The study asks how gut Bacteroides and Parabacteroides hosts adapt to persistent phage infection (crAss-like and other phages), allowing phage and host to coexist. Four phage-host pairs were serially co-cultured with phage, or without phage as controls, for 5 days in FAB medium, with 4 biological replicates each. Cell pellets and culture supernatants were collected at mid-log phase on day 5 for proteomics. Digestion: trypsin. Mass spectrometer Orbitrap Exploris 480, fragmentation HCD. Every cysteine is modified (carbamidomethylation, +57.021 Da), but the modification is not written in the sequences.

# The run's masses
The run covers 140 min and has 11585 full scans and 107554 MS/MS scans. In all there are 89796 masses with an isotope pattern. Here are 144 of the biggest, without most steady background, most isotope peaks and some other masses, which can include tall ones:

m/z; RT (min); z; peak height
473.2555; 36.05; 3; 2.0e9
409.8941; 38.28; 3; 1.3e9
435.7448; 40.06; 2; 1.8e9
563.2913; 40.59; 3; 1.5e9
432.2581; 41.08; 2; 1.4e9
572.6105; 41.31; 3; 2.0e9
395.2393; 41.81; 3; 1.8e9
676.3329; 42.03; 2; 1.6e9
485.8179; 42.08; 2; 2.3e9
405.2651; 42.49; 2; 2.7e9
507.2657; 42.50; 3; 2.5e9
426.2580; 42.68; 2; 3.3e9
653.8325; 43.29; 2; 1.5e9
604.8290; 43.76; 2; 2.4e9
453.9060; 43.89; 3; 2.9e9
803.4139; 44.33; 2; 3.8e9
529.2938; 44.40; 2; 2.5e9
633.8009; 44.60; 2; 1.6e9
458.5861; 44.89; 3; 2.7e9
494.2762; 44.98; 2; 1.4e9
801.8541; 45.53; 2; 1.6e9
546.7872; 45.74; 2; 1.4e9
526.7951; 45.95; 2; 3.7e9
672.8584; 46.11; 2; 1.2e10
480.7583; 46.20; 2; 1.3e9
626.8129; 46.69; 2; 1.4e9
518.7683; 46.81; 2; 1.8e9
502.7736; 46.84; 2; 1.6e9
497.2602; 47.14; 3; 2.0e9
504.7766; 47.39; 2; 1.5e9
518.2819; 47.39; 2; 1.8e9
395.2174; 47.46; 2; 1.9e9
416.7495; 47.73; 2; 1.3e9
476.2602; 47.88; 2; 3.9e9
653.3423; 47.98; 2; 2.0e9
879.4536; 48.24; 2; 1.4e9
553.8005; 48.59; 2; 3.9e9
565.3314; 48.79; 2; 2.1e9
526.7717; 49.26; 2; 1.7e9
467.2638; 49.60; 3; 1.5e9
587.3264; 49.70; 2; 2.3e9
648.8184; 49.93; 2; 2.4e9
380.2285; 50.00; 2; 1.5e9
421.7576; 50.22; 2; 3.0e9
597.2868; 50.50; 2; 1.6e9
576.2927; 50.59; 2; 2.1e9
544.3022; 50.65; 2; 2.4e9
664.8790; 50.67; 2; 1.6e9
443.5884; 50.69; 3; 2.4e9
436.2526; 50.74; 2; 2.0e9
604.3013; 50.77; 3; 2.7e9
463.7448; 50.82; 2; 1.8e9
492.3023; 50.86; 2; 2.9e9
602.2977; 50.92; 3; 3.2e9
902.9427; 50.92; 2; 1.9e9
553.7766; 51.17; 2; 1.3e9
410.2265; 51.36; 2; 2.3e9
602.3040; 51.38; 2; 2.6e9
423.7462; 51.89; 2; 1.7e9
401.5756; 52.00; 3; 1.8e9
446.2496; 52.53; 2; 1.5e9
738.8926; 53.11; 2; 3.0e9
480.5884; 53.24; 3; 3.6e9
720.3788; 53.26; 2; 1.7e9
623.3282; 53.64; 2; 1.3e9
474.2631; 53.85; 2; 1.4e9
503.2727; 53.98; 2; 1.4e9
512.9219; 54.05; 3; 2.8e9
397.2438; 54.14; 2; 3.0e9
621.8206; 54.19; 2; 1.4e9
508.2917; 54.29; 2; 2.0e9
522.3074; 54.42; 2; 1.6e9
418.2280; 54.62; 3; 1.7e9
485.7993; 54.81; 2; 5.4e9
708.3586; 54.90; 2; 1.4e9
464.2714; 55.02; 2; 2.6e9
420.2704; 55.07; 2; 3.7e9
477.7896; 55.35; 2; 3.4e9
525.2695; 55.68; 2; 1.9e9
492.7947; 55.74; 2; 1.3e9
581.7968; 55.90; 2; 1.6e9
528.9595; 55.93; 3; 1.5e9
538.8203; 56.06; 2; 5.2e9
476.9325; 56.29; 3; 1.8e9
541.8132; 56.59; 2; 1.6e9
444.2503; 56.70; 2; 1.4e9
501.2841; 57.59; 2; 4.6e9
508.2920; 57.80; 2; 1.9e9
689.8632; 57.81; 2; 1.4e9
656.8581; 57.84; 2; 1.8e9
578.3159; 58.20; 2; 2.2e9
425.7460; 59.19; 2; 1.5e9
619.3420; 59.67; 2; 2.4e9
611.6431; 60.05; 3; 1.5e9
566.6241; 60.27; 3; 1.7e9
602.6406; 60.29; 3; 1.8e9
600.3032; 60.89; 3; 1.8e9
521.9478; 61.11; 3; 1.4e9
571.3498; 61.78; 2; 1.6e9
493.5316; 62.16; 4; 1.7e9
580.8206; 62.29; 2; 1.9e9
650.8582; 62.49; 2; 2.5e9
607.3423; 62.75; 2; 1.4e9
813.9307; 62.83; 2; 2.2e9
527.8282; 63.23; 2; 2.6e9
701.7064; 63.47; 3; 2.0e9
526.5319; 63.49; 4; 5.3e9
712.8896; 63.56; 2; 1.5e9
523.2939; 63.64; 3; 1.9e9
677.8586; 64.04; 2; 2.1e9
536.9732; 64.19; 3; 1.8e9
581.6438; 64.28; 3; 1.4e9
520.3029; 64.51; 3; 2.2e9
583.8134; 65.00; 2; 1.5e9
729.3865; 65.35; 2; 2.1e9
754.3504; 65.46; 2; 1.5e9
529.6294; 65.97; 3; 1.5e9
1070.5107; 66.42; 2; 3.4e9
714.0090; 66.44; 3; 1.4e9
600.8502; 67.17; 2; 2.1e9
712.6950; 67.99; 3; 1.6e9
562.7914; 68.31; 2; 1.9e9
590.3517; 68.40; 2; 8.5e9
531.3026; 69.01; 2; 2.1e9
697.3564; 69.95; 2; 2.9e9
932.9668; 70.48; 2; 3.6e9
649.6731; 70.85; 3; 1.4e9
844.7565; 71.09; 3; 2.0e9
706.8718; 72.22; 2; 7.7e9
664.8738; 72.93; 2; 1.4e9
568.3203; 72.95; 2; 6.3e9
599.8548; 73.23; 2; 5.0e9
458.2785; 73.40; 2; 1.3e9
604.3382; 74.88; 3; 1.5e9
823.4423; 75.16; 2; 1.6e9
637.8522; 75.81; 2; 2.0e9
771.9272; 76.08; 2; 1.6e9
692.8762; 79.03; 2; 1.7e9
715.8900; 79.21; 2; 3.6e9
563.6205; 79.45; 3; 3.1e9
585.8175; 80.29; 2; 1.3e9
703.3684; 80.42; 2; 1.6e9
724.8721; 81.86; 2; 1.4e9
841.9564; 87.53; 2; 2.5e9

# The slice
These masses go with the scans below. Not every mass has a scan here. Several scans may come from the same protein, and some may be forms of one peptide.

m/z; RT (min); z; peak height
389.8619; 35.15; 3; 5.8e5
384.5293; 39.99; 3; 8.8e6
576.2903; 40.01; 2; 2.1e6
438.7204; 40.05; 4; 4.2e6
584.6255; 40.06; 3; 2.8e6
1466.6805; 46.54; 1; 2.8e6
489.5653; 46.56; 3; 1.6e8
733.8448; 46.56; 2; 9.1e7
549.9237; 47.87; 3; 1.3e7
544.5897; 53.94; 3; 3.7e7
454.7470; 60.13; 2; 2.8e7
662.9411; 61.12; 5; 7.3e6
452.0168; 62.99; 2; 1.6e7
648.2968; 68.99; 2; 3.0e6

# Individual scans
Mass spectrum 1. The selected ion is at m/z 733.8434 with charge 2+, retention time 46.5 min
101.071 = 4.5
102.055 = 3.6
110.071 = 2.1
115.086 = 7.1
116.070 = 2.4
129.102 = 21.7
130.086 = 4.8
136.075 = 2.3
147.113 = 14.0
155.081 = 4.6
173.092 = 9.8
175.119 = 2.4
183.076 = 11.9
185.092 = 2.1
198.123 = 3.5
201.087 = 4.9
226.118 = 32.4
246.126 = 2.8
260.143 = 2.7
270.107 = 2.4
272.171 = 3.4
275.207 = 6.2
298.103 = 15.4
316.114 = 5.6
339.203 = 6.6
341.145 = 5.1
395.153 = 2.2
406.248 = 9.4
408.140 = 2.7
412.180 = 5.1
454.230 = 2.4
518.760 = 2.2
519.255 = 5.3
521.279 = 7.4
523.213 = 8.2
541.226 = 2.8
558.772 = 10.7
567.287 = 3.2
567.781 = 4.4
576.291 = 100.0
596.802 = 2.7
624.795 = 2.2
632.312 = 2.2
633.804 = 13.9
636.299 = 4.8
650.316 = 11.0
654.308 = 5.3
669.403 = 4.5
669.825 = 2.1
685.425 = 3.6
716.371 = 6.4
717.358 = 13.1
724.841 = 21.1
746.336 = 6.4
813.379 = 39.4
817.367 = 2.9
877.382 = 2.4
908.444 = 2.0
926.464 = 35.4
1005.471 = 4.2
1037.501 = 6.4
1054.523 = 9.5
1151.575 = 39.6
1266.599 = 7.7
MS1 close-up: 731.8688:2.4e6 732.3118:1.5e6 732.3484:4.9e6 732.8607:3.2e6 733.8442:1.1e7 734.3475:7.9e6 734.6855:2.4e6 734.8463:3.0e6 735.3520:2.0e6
Interpreted peaks: 101.07 imm(Q), 102.06 a1, 129.10 y1-H2O, 130.09 y1-NH3, 136.08 imm(Y), 147.11 y1, 173.09 a2, 183.08 b2-H2O, 198.12 internal PQ-CO, 201.09 b2, 226.12 internal PQ, 260.14 internal MK, 275.21 y2, 298.10 b3-H2O, 316.11 b3, 339.20 internal PQL, 341.15 internal DPQ, 395.15 b4-H2O, 406.25 y3, 408.14 internal YED, 412.18 internal ADPQ, 454.23 internal DPQL, 518.76 y8-H2O²⁺, 519.26 y8-NH3²⁺, 521.28 y4, 523.21 b5-H2O, 541.23 b5, 567.29 y9-H2O²⁺, 567.78 y9-NH3²⁺, 576.29 y9²⁺, 624.80 y10-H2O²⁺, 632.31 y5-H2O, 633.80 y10²⁺, 636.30 b6-H2O, 650.32 y5, 654.31 b6, 724.84 precursor-H2O²⁺, 746.34 internal PQLYED, 813.38 y6, 817.37 b7, 926.46 y7, 1037.50 y8-NH3, 1054.52 y8, 1151.58 y9, 1266.60 y10
Candidates:
* EADPQLYEDMKK (confidence 99%)
From: Vitamin B12-dependent ribonucleotide reductase (DWX27_15670, A0A3E4KYZ8, Bacteroides intestinalis)

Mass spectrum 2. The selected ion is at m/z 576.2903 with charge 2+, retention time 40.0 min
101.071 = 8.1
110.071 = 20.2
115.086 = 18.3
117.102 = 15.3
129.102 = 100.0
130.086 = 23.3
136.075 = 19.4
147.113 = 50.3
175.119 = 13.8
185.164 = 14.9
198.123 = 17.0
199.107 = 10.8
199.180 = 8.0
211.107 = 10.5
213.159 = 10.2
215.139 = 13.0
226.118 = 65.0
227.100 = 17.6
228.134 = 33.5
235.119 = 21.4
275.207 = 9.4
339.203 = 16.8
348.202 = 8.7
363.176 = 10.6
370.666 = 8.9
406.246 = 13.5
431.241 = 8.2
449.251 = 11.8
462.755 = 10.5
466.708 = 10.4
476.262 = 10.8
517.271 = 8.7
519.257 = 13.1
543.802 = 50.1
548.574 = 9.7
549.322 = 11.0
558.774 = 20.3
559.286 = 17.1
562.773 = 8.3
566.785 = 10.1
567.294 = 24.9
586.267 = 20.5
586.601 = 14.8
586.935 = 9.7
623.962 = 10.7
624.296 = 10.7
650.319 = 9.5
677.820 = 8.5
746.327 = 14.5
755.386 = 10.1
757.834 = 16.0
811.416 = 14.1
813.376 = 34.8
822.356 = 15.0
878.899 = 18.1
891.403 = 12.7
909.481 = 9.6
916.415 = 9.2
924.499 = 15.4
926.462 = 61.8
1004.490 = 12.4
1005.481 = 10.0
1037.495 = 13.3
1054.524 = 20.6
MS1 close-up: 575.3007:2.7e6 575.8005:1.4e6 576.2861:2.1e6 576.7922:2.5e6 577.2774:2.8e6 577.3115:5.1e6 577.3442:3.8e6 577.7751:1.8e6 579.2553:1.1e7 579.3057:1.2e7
Relative to scan 1, this peptide measures about 315.11 Da lighter. The peaks in common include that scan's y1, y2, y3, y5, y6, y7 and y8. Moved by the same mass: scan 1's b5 to 226.12 (b2 here), b6 to 339.20 (b3 here).
Interpreted peaks: 101.07 imm(Q), 129.10 y1-H2O, 130.09 y1-NH3, 136.08 imm(Y), 147.11 y1, 198.12 a2, 226.12 b2, 275.21 y2, 339.20 b3, 406.25 y3, 519.26 y8-NH3²⁺, 567.29 precursor-H2O²⁺, 650.32 y5, 746.33 b6, 813.38 y6, 926.46 y7, 1005.48 b8, 1037.50 y8-NH3, 1054.52 y8
Candidates:
* PQLYEDMKK (confidence 99%)
From: Vitamin B12-dependent ribonucleotide reductase (DWX27_15670, A0A3E4KYZ8, Bacteroides intestinalis)

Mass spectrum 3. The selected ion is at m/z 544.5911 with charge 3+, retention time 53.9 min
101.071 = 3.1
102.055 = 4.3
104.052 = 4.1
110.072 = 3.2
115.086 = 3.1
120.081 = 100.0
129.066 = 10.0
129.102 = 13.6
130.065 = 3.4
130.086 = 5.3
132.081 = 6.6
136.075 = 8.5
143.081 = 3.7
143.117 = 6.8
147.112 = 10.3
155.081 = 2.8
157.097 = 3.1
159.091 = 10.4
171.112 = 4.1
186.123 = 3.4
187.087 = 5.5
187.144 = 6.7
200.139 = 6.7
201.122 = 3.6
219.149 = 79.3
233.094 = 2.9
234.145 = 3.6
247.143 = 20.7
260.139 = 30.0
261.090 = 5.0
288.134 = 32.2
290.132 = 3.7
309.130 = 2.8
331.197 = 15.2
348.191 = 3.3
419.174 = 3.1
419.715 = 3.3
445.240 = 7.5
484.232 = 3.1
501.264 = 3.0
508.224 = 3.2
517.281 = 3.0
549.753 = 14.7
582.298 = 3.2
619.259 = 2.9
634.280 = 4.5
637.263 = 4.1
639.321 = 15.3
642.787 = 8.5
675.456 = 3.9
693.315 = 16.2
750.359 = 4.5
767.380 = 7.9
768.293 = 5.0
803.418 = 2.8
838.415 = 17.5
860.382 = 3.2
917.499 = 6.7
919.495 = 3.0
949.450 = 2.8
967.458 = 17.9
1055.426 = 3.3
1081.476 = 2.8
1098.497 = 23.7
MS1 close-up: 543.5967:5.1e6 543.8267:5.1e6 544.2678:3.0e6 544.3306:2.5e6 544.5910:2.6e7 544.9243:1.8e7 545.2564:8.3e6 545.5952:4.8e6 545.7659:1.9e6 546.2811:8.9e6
Interpreted peaks: 101.07 imm(Q), 102.06 imm(E), 104.05 imm(M), 110.07 imm(H), 120.08 imm(F), 129.10 y1-H2O, 130.09 y1-NH3, 147.11 y1, 157.10 y3-H2O²⁺, 159.09 imm(W), 201.12 internal VT, 219.15 a2, 233.09 internal ME-CO, 234.15 y2, 247.14 b2, 260.14 internal TW-CO, 261.09 internal ME, 288.13 internal TW, 309.13 internal GHN, 331.20 y3, 348.19 b3, 419.17 internal TWM, 419.72 y8²⁺, 445.24 y4, 484.23 y9²⁺, 549.75 y10²⁺, 582.30 y5, 634.28 y11-NH3²⁺, 639.32 y6, 642.79 y11²⁺, 693.32 y12²⁺, 767.38 y7, 838.42 y8, 949.45 y9-H2O, 967.46 y9, 1081.48 y10-NH3, 1098.50 y10
Candidates:
* FVTWMEAQGHNPSK (confidence 99%)
From: Vitamin B12-dependent ribonucleotide reductase (DWX27_15670, A0A3E4KYZ8, Bacteroides intestinalis)

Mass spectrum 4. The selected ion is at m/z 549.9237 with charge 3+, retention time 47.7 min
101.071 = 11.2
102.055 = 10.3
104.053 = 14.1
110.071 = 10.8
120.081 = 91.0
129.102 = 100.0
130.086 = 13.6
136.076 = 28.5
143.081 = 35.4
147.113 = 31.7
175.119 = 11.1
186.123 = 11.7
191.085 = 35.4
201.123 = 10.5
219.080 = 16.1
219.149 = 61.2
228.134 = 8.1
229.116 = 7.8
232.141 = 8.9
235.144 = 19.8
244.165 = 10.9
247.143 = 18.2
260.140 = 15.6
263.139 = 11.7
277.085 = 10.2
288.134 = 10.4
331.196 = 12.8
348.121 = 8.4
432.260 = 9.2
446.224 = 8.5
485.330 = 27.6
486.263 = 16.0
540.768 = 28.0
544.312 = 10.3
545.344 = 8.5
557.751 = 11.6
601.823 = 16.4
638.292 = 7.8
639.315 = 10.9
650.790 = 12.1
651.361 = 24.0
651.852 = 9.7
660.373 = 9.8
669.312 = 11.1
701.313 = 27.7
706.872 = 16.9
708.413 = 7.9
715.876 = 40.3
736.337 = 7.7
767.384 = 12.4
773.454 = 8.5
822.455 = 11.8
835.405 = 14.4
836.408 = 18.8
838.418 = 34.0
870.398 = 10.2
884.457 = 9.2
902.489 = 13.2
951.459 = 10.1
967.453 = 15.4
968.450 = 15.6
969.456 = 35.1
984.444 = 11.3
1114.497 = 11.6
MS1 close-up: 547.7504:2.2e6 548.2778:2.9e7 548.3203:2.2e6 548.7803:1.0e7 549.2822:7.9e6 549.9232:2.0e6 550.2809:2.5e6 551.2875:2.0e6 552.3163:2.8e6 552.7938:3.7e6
Against scan 3, this peptide measures about 16.00 Da heavier. Recurring here: that scan's b2, y1, y3, y6, y7, y8 and y9. Shifted by that mass, divided by the ion's charge: scan 3's y10 to 1114.50, y10²⁺ to 557.75, y11²⁺ to 650.79, y12²⁺ to 701.31.
Interpreted peaks: 101.07 imm(Q), 102.06 imm(E), 104.05 imm(M), 110.07 imm(H), 120.08 imm(F), 129.10 y1-H2O, 130.09 y1-NH3, 147.11 y1, 219.15 a2, 247.14 b2, 331.20 y3, 348.12 internal M(ox)EA, 557.75 y10²⁺, 639.32 y6, 650.79 y11²⁺, 669.31 y12-CH4SO²⁺, 701.31 y12²⁺, 767.38 y7, 838.42 y8, 967.45 y9, 968.45 y9 M+1, 1114.50 y10
Candidates:
* FVTWM(ox)EAQGHNPSK (confidence 99%)
From: Vitamin B12-dependent ribonucleotide reductase (DWX27_15670, A0A3E4KYZ8, Bacteroides intestinalis)

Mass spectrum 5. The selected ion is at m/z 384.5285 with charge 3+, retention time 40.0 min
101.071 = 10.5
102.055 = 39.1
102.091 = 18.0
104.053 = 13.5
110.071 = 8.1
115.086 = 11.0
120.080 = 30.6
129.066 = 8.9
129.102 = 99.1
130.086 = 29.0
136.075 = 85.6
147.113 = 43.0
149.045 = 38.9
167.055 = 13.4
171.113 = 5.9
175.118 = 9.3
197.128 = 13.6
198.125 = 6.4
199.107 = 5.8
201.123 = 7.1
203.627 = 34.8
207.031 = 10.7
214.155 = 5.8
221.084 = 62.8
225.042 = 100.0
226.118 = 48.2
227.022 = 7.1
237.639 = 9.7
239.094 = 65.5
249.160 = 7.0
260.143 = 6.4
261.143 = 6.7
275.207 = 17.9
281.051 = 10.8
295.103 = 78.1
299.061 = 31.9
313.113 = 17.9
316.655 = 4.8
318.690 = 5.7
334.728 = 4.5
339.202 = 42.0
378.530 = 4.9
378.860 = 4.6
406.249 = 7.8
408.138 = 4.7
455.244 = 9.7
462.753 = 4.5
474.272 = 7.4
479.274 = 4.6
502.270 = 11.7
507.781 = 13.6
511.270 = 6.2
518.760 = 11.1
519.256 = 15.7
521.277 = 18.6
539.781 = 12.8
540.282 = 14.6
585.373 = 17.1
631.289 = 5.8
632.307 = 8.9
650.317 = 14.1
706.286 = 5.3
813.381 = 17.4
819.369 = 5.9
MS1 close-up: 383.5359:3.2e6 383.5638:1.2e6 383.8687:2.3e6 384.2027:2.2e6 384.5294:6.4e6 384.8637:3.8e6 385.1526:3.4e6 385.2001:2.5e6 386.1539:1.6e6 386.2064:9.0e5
The same neutral mass as scan 2, in a different charge state and at about the same time. The peaks in common include scan 2's b2, b3, y1, y2, y3, y5 and y6.
Interpreted peaks: 101.07 imm(Q), 102.06 imm(E), 104.05 imm(M), 129.10 y1-H2O, 130.09 y1-NH3, 136.08 imm(Y), 147.11 y1, 198.13 a2, 203.63 y3²⁺, 226.12 b2, 261.14 y4²⁺, 275.21 y2, 316.66 y5-H2O²⁺, 339.20 b3, 378.53 precursor-H2O³⁺, 406.25 y3, 408.14 internal YED, 474.27 a4, 502.27 b4, 518.76 y8-H2O²⁺, 519.26 y8-NH3²⁺, 521.28 y4, 632.31 y5-H2O, 650.32 y5, 813.38 y6
Candidates:
* PQLYEDMKK (confidence 99%)
From: Vitamin B12-dependent ribonucleotide reductase (DWX27_15670, A0A3E4KYZ8, Bacteroides intestinalis)

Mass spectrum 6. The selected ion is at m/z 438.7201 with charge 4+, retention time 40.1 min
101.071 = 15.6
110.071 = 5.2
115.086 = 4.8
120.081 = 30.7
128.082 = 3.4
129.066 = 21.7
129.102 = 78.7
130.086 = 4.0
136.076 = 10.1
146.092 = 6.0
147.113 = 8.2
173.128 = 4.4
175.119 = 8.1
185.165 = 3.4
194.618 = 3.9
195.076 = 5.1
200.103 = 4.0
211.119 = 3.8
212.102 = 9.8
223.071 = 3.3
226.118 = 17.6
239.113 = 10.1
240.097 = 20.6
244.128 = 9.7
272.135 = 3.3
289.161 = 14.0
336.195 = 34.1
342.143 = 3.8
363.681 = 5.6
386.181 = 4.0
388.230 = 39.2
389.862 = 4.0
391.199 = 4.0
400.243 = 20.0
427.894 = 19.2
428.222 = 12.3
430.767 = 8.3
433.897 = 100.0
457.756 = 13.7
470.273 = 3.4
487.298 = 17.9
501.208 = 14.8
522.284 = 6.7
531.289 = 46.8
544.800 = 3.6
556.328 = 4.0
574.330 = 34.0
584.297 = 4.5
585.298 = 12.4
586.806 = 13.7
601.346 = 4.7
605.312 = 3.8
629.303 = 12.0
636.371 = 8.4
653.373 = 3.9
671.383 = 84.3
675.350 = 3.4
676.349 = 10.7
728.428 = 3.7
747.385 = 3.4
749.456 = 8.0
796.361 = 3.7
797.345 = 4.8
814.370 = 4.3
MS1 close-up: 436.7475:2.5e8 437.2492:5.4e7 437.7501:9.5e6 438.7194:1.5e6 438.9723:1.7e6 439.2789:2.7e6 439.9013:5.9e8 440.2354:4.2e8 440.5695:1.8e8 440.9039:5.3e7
Interpreted peaks: 101.07 imm(Q), 129.10 y1-H2O, 130.09 y1-NH3, 136.08 imm(Y), 147.11 y1, 389.86 y9³⁺, 470.27 b4, 585.30 b5
Candidates:
* LREADPQLYEDM(ox)KK (confidence 60%)
From: Vitamin B12-dependent ribonucleotide reductase (DWX27_15670, A0A3E4KYZ8, Bacteroides intestinalis), if the peptide is right

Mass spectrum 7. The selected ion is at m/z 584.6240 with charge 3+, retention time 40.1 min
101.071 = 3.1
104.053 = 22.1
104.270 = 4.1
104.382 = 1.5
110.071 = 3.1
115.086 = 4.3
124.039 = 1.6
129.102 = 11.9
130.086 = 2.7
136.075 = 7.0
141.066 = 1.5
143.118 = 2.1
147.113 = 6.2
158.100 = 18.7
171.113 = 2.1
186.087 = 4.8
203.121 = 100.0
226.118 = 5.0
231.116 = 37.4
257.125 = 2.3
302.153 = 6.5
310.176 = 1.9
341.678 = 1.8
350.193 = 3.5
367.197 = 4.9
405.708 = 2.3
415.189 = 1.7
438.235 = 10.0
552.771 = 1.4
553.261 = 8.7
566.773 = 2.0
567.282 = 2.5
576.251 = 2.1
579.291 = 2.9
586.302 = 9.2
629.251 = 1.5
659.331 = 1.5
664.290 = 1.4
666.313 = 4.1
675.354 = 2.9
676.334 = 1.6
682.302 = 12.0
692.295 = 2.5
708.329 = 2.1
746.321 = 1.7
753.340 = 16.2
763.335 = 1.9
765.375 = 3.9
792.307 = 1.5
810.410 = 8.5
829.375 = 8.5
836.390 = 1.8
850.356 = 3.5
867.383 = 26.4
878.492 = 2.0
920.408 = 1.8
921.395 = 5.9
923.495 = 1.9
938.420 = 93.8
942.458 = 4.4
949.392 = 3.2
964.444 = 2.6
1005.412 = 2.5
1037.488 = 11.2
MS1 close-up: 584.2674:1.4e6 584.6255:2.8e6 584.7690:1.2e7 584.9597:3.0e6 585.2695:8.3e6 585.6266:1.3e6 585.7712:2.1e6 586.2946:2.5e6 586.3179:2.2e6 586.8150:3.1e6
Interpreted peaks: 101.07 imm(Q), 104.05 imm(M), 129.10 y1-H2O, 130.09 y1-NH3, 136.08 imm(Y), 147.11 y1, 341.68 b6²⁺, 405.71 b7²⁺, 415.19 y6²⁺, 567.28 b5-H2O, 666.31 y5, 765.38 y6-CH4SO, 810.41 b7, 829.38 y6, 923.50 b8, 942.46 y7
Candidates:
* LREADPQLYEDM(ox)KK (confidence 90%)
From: Vitamin B12-dependent ribonucleotide reductase (DWX27_15670, A0A3E4KYZ8, Bacteroides intestinalis)
Apparently also in the isolation window: MVANAEDAGYK [z=2] - 231.12 b2, 302.15 b3, 310.18 y2, 367.20 y3, 438.24 y4, 553.26 y5, 682.30 y6, 753.34 y7, 867.38 y8, 938.42 y9, 1037.49 y10

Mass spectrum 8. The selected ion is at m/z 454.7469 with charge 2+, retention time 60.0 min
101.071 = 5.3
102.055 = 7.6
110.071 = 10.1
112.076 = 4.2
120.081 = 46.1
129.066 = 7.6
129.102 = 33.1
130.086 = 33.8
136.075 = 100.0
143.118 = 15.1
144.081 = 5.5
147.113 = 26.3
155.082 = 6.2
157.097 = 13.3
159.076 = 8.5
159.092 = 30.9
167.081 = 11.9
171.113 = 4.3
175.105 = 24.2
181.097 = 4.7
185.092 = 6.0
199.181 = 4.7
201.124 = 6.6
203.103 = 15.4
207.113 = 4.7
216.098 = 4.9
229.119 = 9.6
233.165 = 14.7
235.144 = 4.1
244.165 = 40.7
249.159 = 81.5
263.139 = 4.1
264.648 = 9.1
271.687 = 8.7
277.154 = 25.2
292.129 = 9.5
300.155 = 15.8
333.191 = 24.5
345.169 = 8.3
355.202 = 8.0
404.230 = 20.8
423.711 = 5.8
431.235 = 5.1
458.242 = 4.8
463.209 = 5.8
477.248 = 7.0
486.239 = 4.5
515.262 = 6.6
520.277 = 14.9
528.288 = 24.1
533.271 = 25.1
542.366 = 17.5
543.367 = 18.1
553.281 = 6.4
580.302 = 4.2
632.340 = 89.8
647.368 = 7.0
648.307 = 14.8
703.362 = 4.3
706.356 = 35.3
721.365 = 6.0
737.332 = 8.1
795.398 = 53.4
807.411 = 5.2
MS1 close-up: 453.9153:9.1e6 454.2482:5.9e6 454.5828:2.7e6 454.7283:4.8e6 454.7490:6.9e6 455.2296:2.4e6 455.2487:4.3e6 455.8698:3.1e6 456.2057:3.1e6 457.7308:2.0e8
Interpreted peaks: 102.06 imm(E), 129.10 y1-H2O, 130.09 y1-NH3, 136.08 imm(Y), 147.11 y1, 159.09 imm(W), 201.12 internal VE-CO, 229.12 internal VE, 235.14 internal YV-CO, 249.16 a2, 263.14 internal YV, 277.15 b2, 300.16 internal VEA, 333.19 y2, 404.23 y3, 515.26 y4-H2O, 533.27 y4, 632.34 y5, 795.40 y6
Candidates:
* LYVEAWK (confidence 99%)
From: Vitamin B12-dependent ribonucleotide reductase (DWX27_15670, A0A3E4KYZ8, Bacteroides intestinalis)

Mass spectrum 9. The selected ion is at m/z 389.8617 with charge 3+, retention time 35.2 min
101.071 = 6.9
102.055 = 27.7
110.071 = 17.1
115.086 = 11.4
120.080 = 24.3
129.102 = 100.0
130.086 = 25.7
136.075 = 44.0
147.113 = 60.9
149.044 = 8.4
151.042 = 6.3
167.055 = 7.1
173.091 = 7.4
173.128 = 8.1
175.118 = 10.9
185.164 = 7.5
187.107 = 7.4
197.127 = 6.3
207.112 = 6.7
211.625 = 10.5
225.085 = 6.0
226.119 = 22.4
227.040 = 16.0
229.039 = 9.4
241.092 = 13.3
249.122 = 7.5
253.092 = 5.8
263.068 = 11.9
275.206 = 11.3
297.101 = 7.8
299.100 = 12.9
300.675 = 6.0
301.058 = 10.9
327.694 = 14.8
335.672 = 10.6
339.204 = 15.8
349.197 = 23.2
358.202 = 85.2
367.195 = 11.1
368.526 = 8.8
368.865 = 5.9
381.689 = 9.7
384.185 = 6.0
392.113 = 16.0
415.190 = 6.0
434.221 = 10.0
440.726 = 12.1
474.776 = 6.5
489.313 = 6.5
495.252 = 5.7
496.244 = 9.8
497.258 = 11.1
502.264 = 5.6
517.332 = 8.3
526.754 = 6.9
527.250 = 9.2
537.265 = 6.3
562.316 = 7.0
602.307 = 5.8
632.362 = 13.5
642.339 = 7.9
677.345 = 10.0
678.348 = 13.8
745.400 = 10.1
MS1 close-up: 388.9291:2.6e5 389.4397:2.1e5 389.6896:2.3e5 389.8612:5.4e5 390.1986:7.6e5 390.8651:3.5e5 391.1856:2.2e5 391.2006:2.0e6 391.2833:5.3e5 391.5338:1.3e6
Relative to scan 2, this peptide measures about 16.00 Da heavier. Recurring here: that scan's b2, b3, y1 and y2.
Interpreted peaks: 101.07 imm(Q), 102.06 imm(E), 129.10 y1-H2O, 130.09 y1-NH3, 136.08 imm(Y), 147.11 y1, 211.63 y3²⁺, 226.12 b2, 275.21 y2, 339.20 b3, 368.53 precursor-CH4SO³⁺, 384.19 precursor-NH3³⁺, 392.11 internal EDM(ox), 415.19 y6²⁺, 502.26 b4, 526.75 y8-H2O²⁺, 527.25 y8-NH3²⁺, 537.27 y4
Candidates:
* PQLYEDM(ox)KK (confidence 99%)
From: Vitamin B12-dependent ribonucleotide reductase (DWX27_15670, A0A3E4KYZ8, Bacteroides intestinalis)

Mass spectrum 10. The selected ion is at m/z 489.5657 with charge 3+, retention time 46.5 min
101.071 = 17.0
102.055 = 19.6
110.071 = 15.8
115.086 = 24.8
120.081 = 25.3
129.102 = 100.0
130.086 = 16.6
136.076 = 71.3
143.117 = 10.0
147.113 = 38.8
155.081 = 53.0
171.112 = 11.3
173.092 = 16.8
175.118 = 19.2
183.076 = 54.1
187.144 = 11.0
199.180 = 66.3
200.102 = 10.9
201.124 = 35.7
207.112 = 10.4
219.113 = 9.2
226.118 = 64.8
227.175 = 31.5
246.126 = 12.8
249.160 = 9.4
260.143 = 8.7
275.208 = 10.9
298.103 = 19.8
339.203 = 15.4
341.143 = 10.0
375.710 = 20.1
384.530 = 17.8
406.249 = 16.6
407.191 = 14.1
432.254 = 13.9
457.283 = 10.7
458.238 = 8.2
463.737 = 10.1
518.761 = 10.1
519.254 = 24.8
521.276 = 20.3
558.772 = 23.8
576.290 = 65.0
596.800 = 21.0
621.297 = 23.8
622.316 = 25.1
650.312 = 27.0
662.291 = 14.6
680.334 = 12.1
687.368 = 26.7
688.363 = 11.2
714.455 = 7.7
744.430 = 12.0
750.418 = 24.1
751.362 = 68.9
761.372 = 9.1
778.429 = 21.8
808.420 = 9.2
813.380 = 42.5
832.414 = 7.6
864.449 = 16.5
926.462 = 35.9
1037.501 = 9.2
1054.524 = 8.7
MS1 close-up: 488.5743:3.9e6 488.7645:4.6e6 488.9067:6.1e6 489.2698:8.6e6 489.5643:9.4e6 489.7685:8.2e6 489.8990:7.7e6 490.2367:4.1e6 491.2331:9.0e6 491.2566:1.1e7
Same neutral mass as scan 1, at another charge and at about the same time. Shared peaks include that scan's y2, y3, y4, y5, y6, y7, y8 and y9²⁺.
Interpreted peaks: 101.07 imm(Q), 102.06 a1, 129.10 y1-H2O, 130.09 y1-NH3, 136.08 imm(Y), 147.11 y1, 173.09 a2, 183.08 b2-H2O, 275.21 y2, 298.10 b3-H2O, 339.20 internal PQL, 341.14 internal DPQ, 384.53 y9³⁺, 406.25 y3, 407.19 y6²⁺, 463.74 y7²⁺, 518.76 y8-H2O²⁺, 519.25 y8-NH3²⁺, 521.28 y4, 576.29 y9²⁺, 650.31 y5, 813.38 y6, 926.46 y7, 1037.50 y8-NH3, 1054.52 y8
Candidates:
* EADPQLYEDMKK (confidence 99%)
From: Vitamin B12-dependent ribonucleotide reductase (DWX27_15670, A0A3E4KYZ8, Bacteroides intestinalis)

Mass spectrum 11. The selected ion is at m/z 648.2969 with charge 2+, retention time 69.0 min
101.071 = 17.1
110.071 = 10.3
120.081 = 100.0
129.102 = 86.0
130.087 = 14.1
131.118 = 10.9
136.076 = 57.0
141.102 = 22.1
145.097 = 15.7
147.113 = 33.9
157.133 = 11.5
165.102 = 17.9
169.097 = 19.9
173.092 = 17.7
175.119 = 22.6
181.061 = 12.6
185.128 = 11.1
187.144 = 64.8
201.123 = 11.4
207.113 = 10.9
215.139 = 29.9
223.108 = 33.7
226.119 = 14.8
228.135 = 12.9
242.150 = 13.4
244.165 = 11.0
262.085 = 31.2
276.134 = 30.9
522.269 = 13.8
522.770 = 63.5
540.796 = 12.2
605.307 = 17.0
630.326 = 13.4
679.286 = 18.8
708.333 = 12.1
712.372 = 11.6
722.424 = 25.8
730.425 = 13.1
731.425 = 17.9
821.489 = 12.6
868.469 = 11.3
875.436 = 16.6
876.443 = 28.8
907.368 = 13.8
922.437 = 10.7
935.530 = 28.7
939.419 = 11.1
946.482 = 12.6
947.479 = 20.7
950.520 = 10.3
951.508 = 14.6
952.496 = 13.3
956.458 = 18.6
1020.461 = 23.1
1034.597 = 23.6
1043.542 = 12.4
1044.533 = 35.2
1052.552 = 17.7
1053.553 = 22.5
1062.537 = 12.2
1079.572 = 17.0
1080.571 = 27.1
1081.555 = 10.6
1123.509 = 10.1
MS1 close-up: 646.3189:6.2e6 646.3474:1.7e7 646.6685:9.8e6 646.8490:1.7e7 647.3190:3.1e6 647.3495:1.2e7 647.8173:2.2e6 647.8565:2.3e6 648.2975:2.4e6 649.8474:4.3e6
Interpreted peaks: 129.10 y1-H2O, 130.09 y1-NH3, 145.10 a2, 147.11 y1, 173.09 b2, 708.33 y5, 922.44 y7, 1123.51 y9
Candidates:
* ATSNDVDWLM(ox)K (confidence 90%)
From: Vitamin B12-dependent ribonucleotide reductase (DWX27_15670, A0A3E4KYZ8, Bacteroides intestinalis)

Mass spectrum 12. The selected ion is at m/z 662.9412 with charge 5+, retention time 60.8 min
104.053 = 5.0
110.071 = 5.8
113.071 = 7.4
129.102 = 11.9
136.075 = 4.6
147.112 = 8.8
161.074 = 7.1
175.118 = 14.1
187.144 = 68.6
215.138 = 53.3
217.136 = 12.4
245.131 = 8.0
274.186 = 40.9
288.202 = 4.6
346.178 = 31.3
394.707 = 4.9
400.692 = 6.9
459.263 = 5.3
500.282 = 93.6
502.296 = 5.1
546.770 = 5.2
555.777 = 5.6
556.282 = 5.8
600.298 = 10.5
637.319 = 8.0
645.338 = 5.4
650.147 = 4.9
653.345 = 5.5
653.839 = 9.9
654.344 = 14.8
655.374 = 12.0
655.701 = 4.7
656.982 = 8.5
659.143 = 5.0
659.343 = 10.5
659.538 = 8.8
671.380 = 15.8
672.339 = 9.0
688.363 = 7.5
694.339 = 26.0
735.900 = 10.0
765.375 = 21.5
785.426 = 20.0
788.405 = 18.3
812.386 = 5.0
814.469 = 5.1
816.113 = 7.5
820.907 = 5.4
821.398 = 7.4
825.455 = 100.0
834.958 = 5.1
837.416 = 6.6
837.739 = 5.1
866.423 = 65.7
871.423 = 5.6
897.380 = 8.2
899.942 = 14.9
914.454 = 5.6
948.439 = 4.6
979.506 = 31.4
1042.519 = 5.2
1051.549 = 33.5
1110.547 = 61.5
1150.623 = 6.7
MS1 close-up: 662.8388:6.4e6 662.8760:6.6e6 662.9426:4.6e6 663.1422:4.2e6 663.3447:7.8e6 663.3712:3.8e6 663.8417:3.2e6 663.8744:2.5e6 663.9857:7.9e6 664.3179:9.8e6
Interpreted peaks: 104.05 imm(M), 175.12 y1, 274.19 y2, 459.26 b4, 502.30 y4, 645.34 y28⁵⁺, 655.37 y18³⁺, 656.98 b17³⁺, 659.14 precursor-H2O⁵⁺, 659.34 precursor-NH3⁵⁺, 659.54 precursor-NH3⁵⁺ M+1, 671.38 y12²⁺, 688.36 y6, 735.90 y13²⁺, 785.43 y14²⁺, 812.39 b14-H2O²⁺, 816.11 y22³⁺, 821.40 b14²⁺, 834.96 y15²⁺
Candidates:
* SDKKEEM(ox)PPCKPPTVVETRPSVLDADIVR picked at isotope +1 (confidence 75%)
From: Vitamin B12-dependent ribonucleotide reductase (DWX27_15670, A0A3E4KYZ8, Bacteroides intestinalis), if the peptide is right

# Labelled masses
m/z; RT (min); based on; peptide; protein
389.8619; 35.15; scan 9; PQLYEDM(ox)KK; Vitamin B12-dependent ribonucleotide reductase (A0A3E4KYZ8)
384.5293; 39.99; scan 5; PQLYEDMKK; Vitamin B12-dependent ribonucleotide reductase (A0A3E4KYZ8)
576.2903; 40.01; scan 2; PQLYEDMKK; Vitamin B12-dependent ribonucleotide reductase (A0A3E4KYZ8)
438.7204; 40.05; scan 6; LREADPQLYEDM(ox)KK (uncertain); Vitamin B12-dependent ribonucleotide reductase (A0A3E4KYZ8), if the peptide is right
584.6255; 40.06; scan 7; LREADPQLYEDM(ox)KK; Vitamin B12-dependent ribonucleotide reductase (A0A3E4KYZ8)
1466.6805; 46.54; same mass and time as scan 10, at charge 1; EADPQLYEDMKK; Vitamin B12-dependent ribonucleotide reductase (A0A3E4KYZ8)
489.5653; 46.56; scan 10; EADPQLYEDMKK; Vitamin B12-dependent ribonucleotide reductase (A0A3E4KYZ8)
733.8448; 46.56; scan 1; EADPQLYEDMKK; Vitamin B12-dependent ribonucleotide reductase (A0A3E4KYZ8)
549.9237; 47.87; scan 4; FVTWM(ox)EAQGHNPSK; Vitamin B12-dependent ribonucleotide reductase (A0A3E4KYZ8)
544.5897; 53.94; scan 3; FVTWMEAQGHNPSK; Vitamin B12-dependent ribonucleotide reductase (A0A3E4KYZ8)
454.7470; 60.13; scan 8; LYVEAWK; Vitamin B12-dependent ribonucleotide reductase (A0A3E4KYZ8)
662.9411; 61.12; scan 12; SDKKEEM(ox)PPCKPPTVVETRPSVLDADIVR picked at isotope +1 (uncertain); Vitamin B12-dependent ribonucleotide reductase (A0A3E4KYZ8), if the peptide is right
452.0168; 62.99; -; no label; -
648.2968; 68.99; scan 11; ATSNDVDWLM(ox)K; Vitamin B12-dependent ribonucleotide reductase (A0A3E4KYZ8)

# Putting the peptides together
- Scans 1, 2, 3, 4, 5, 7, 8, 9, 10 and 11: 6 peptides of Vitamin B12-dependent ribonucleotide reductase (DWX27_15670, A0A3E4KYZ8, Bacteroides intestinalis). These scans cover residues 463-476, 546-559, 578-588 and 621-627 of its 845 residues. Scans 6 and 12 may belong here too.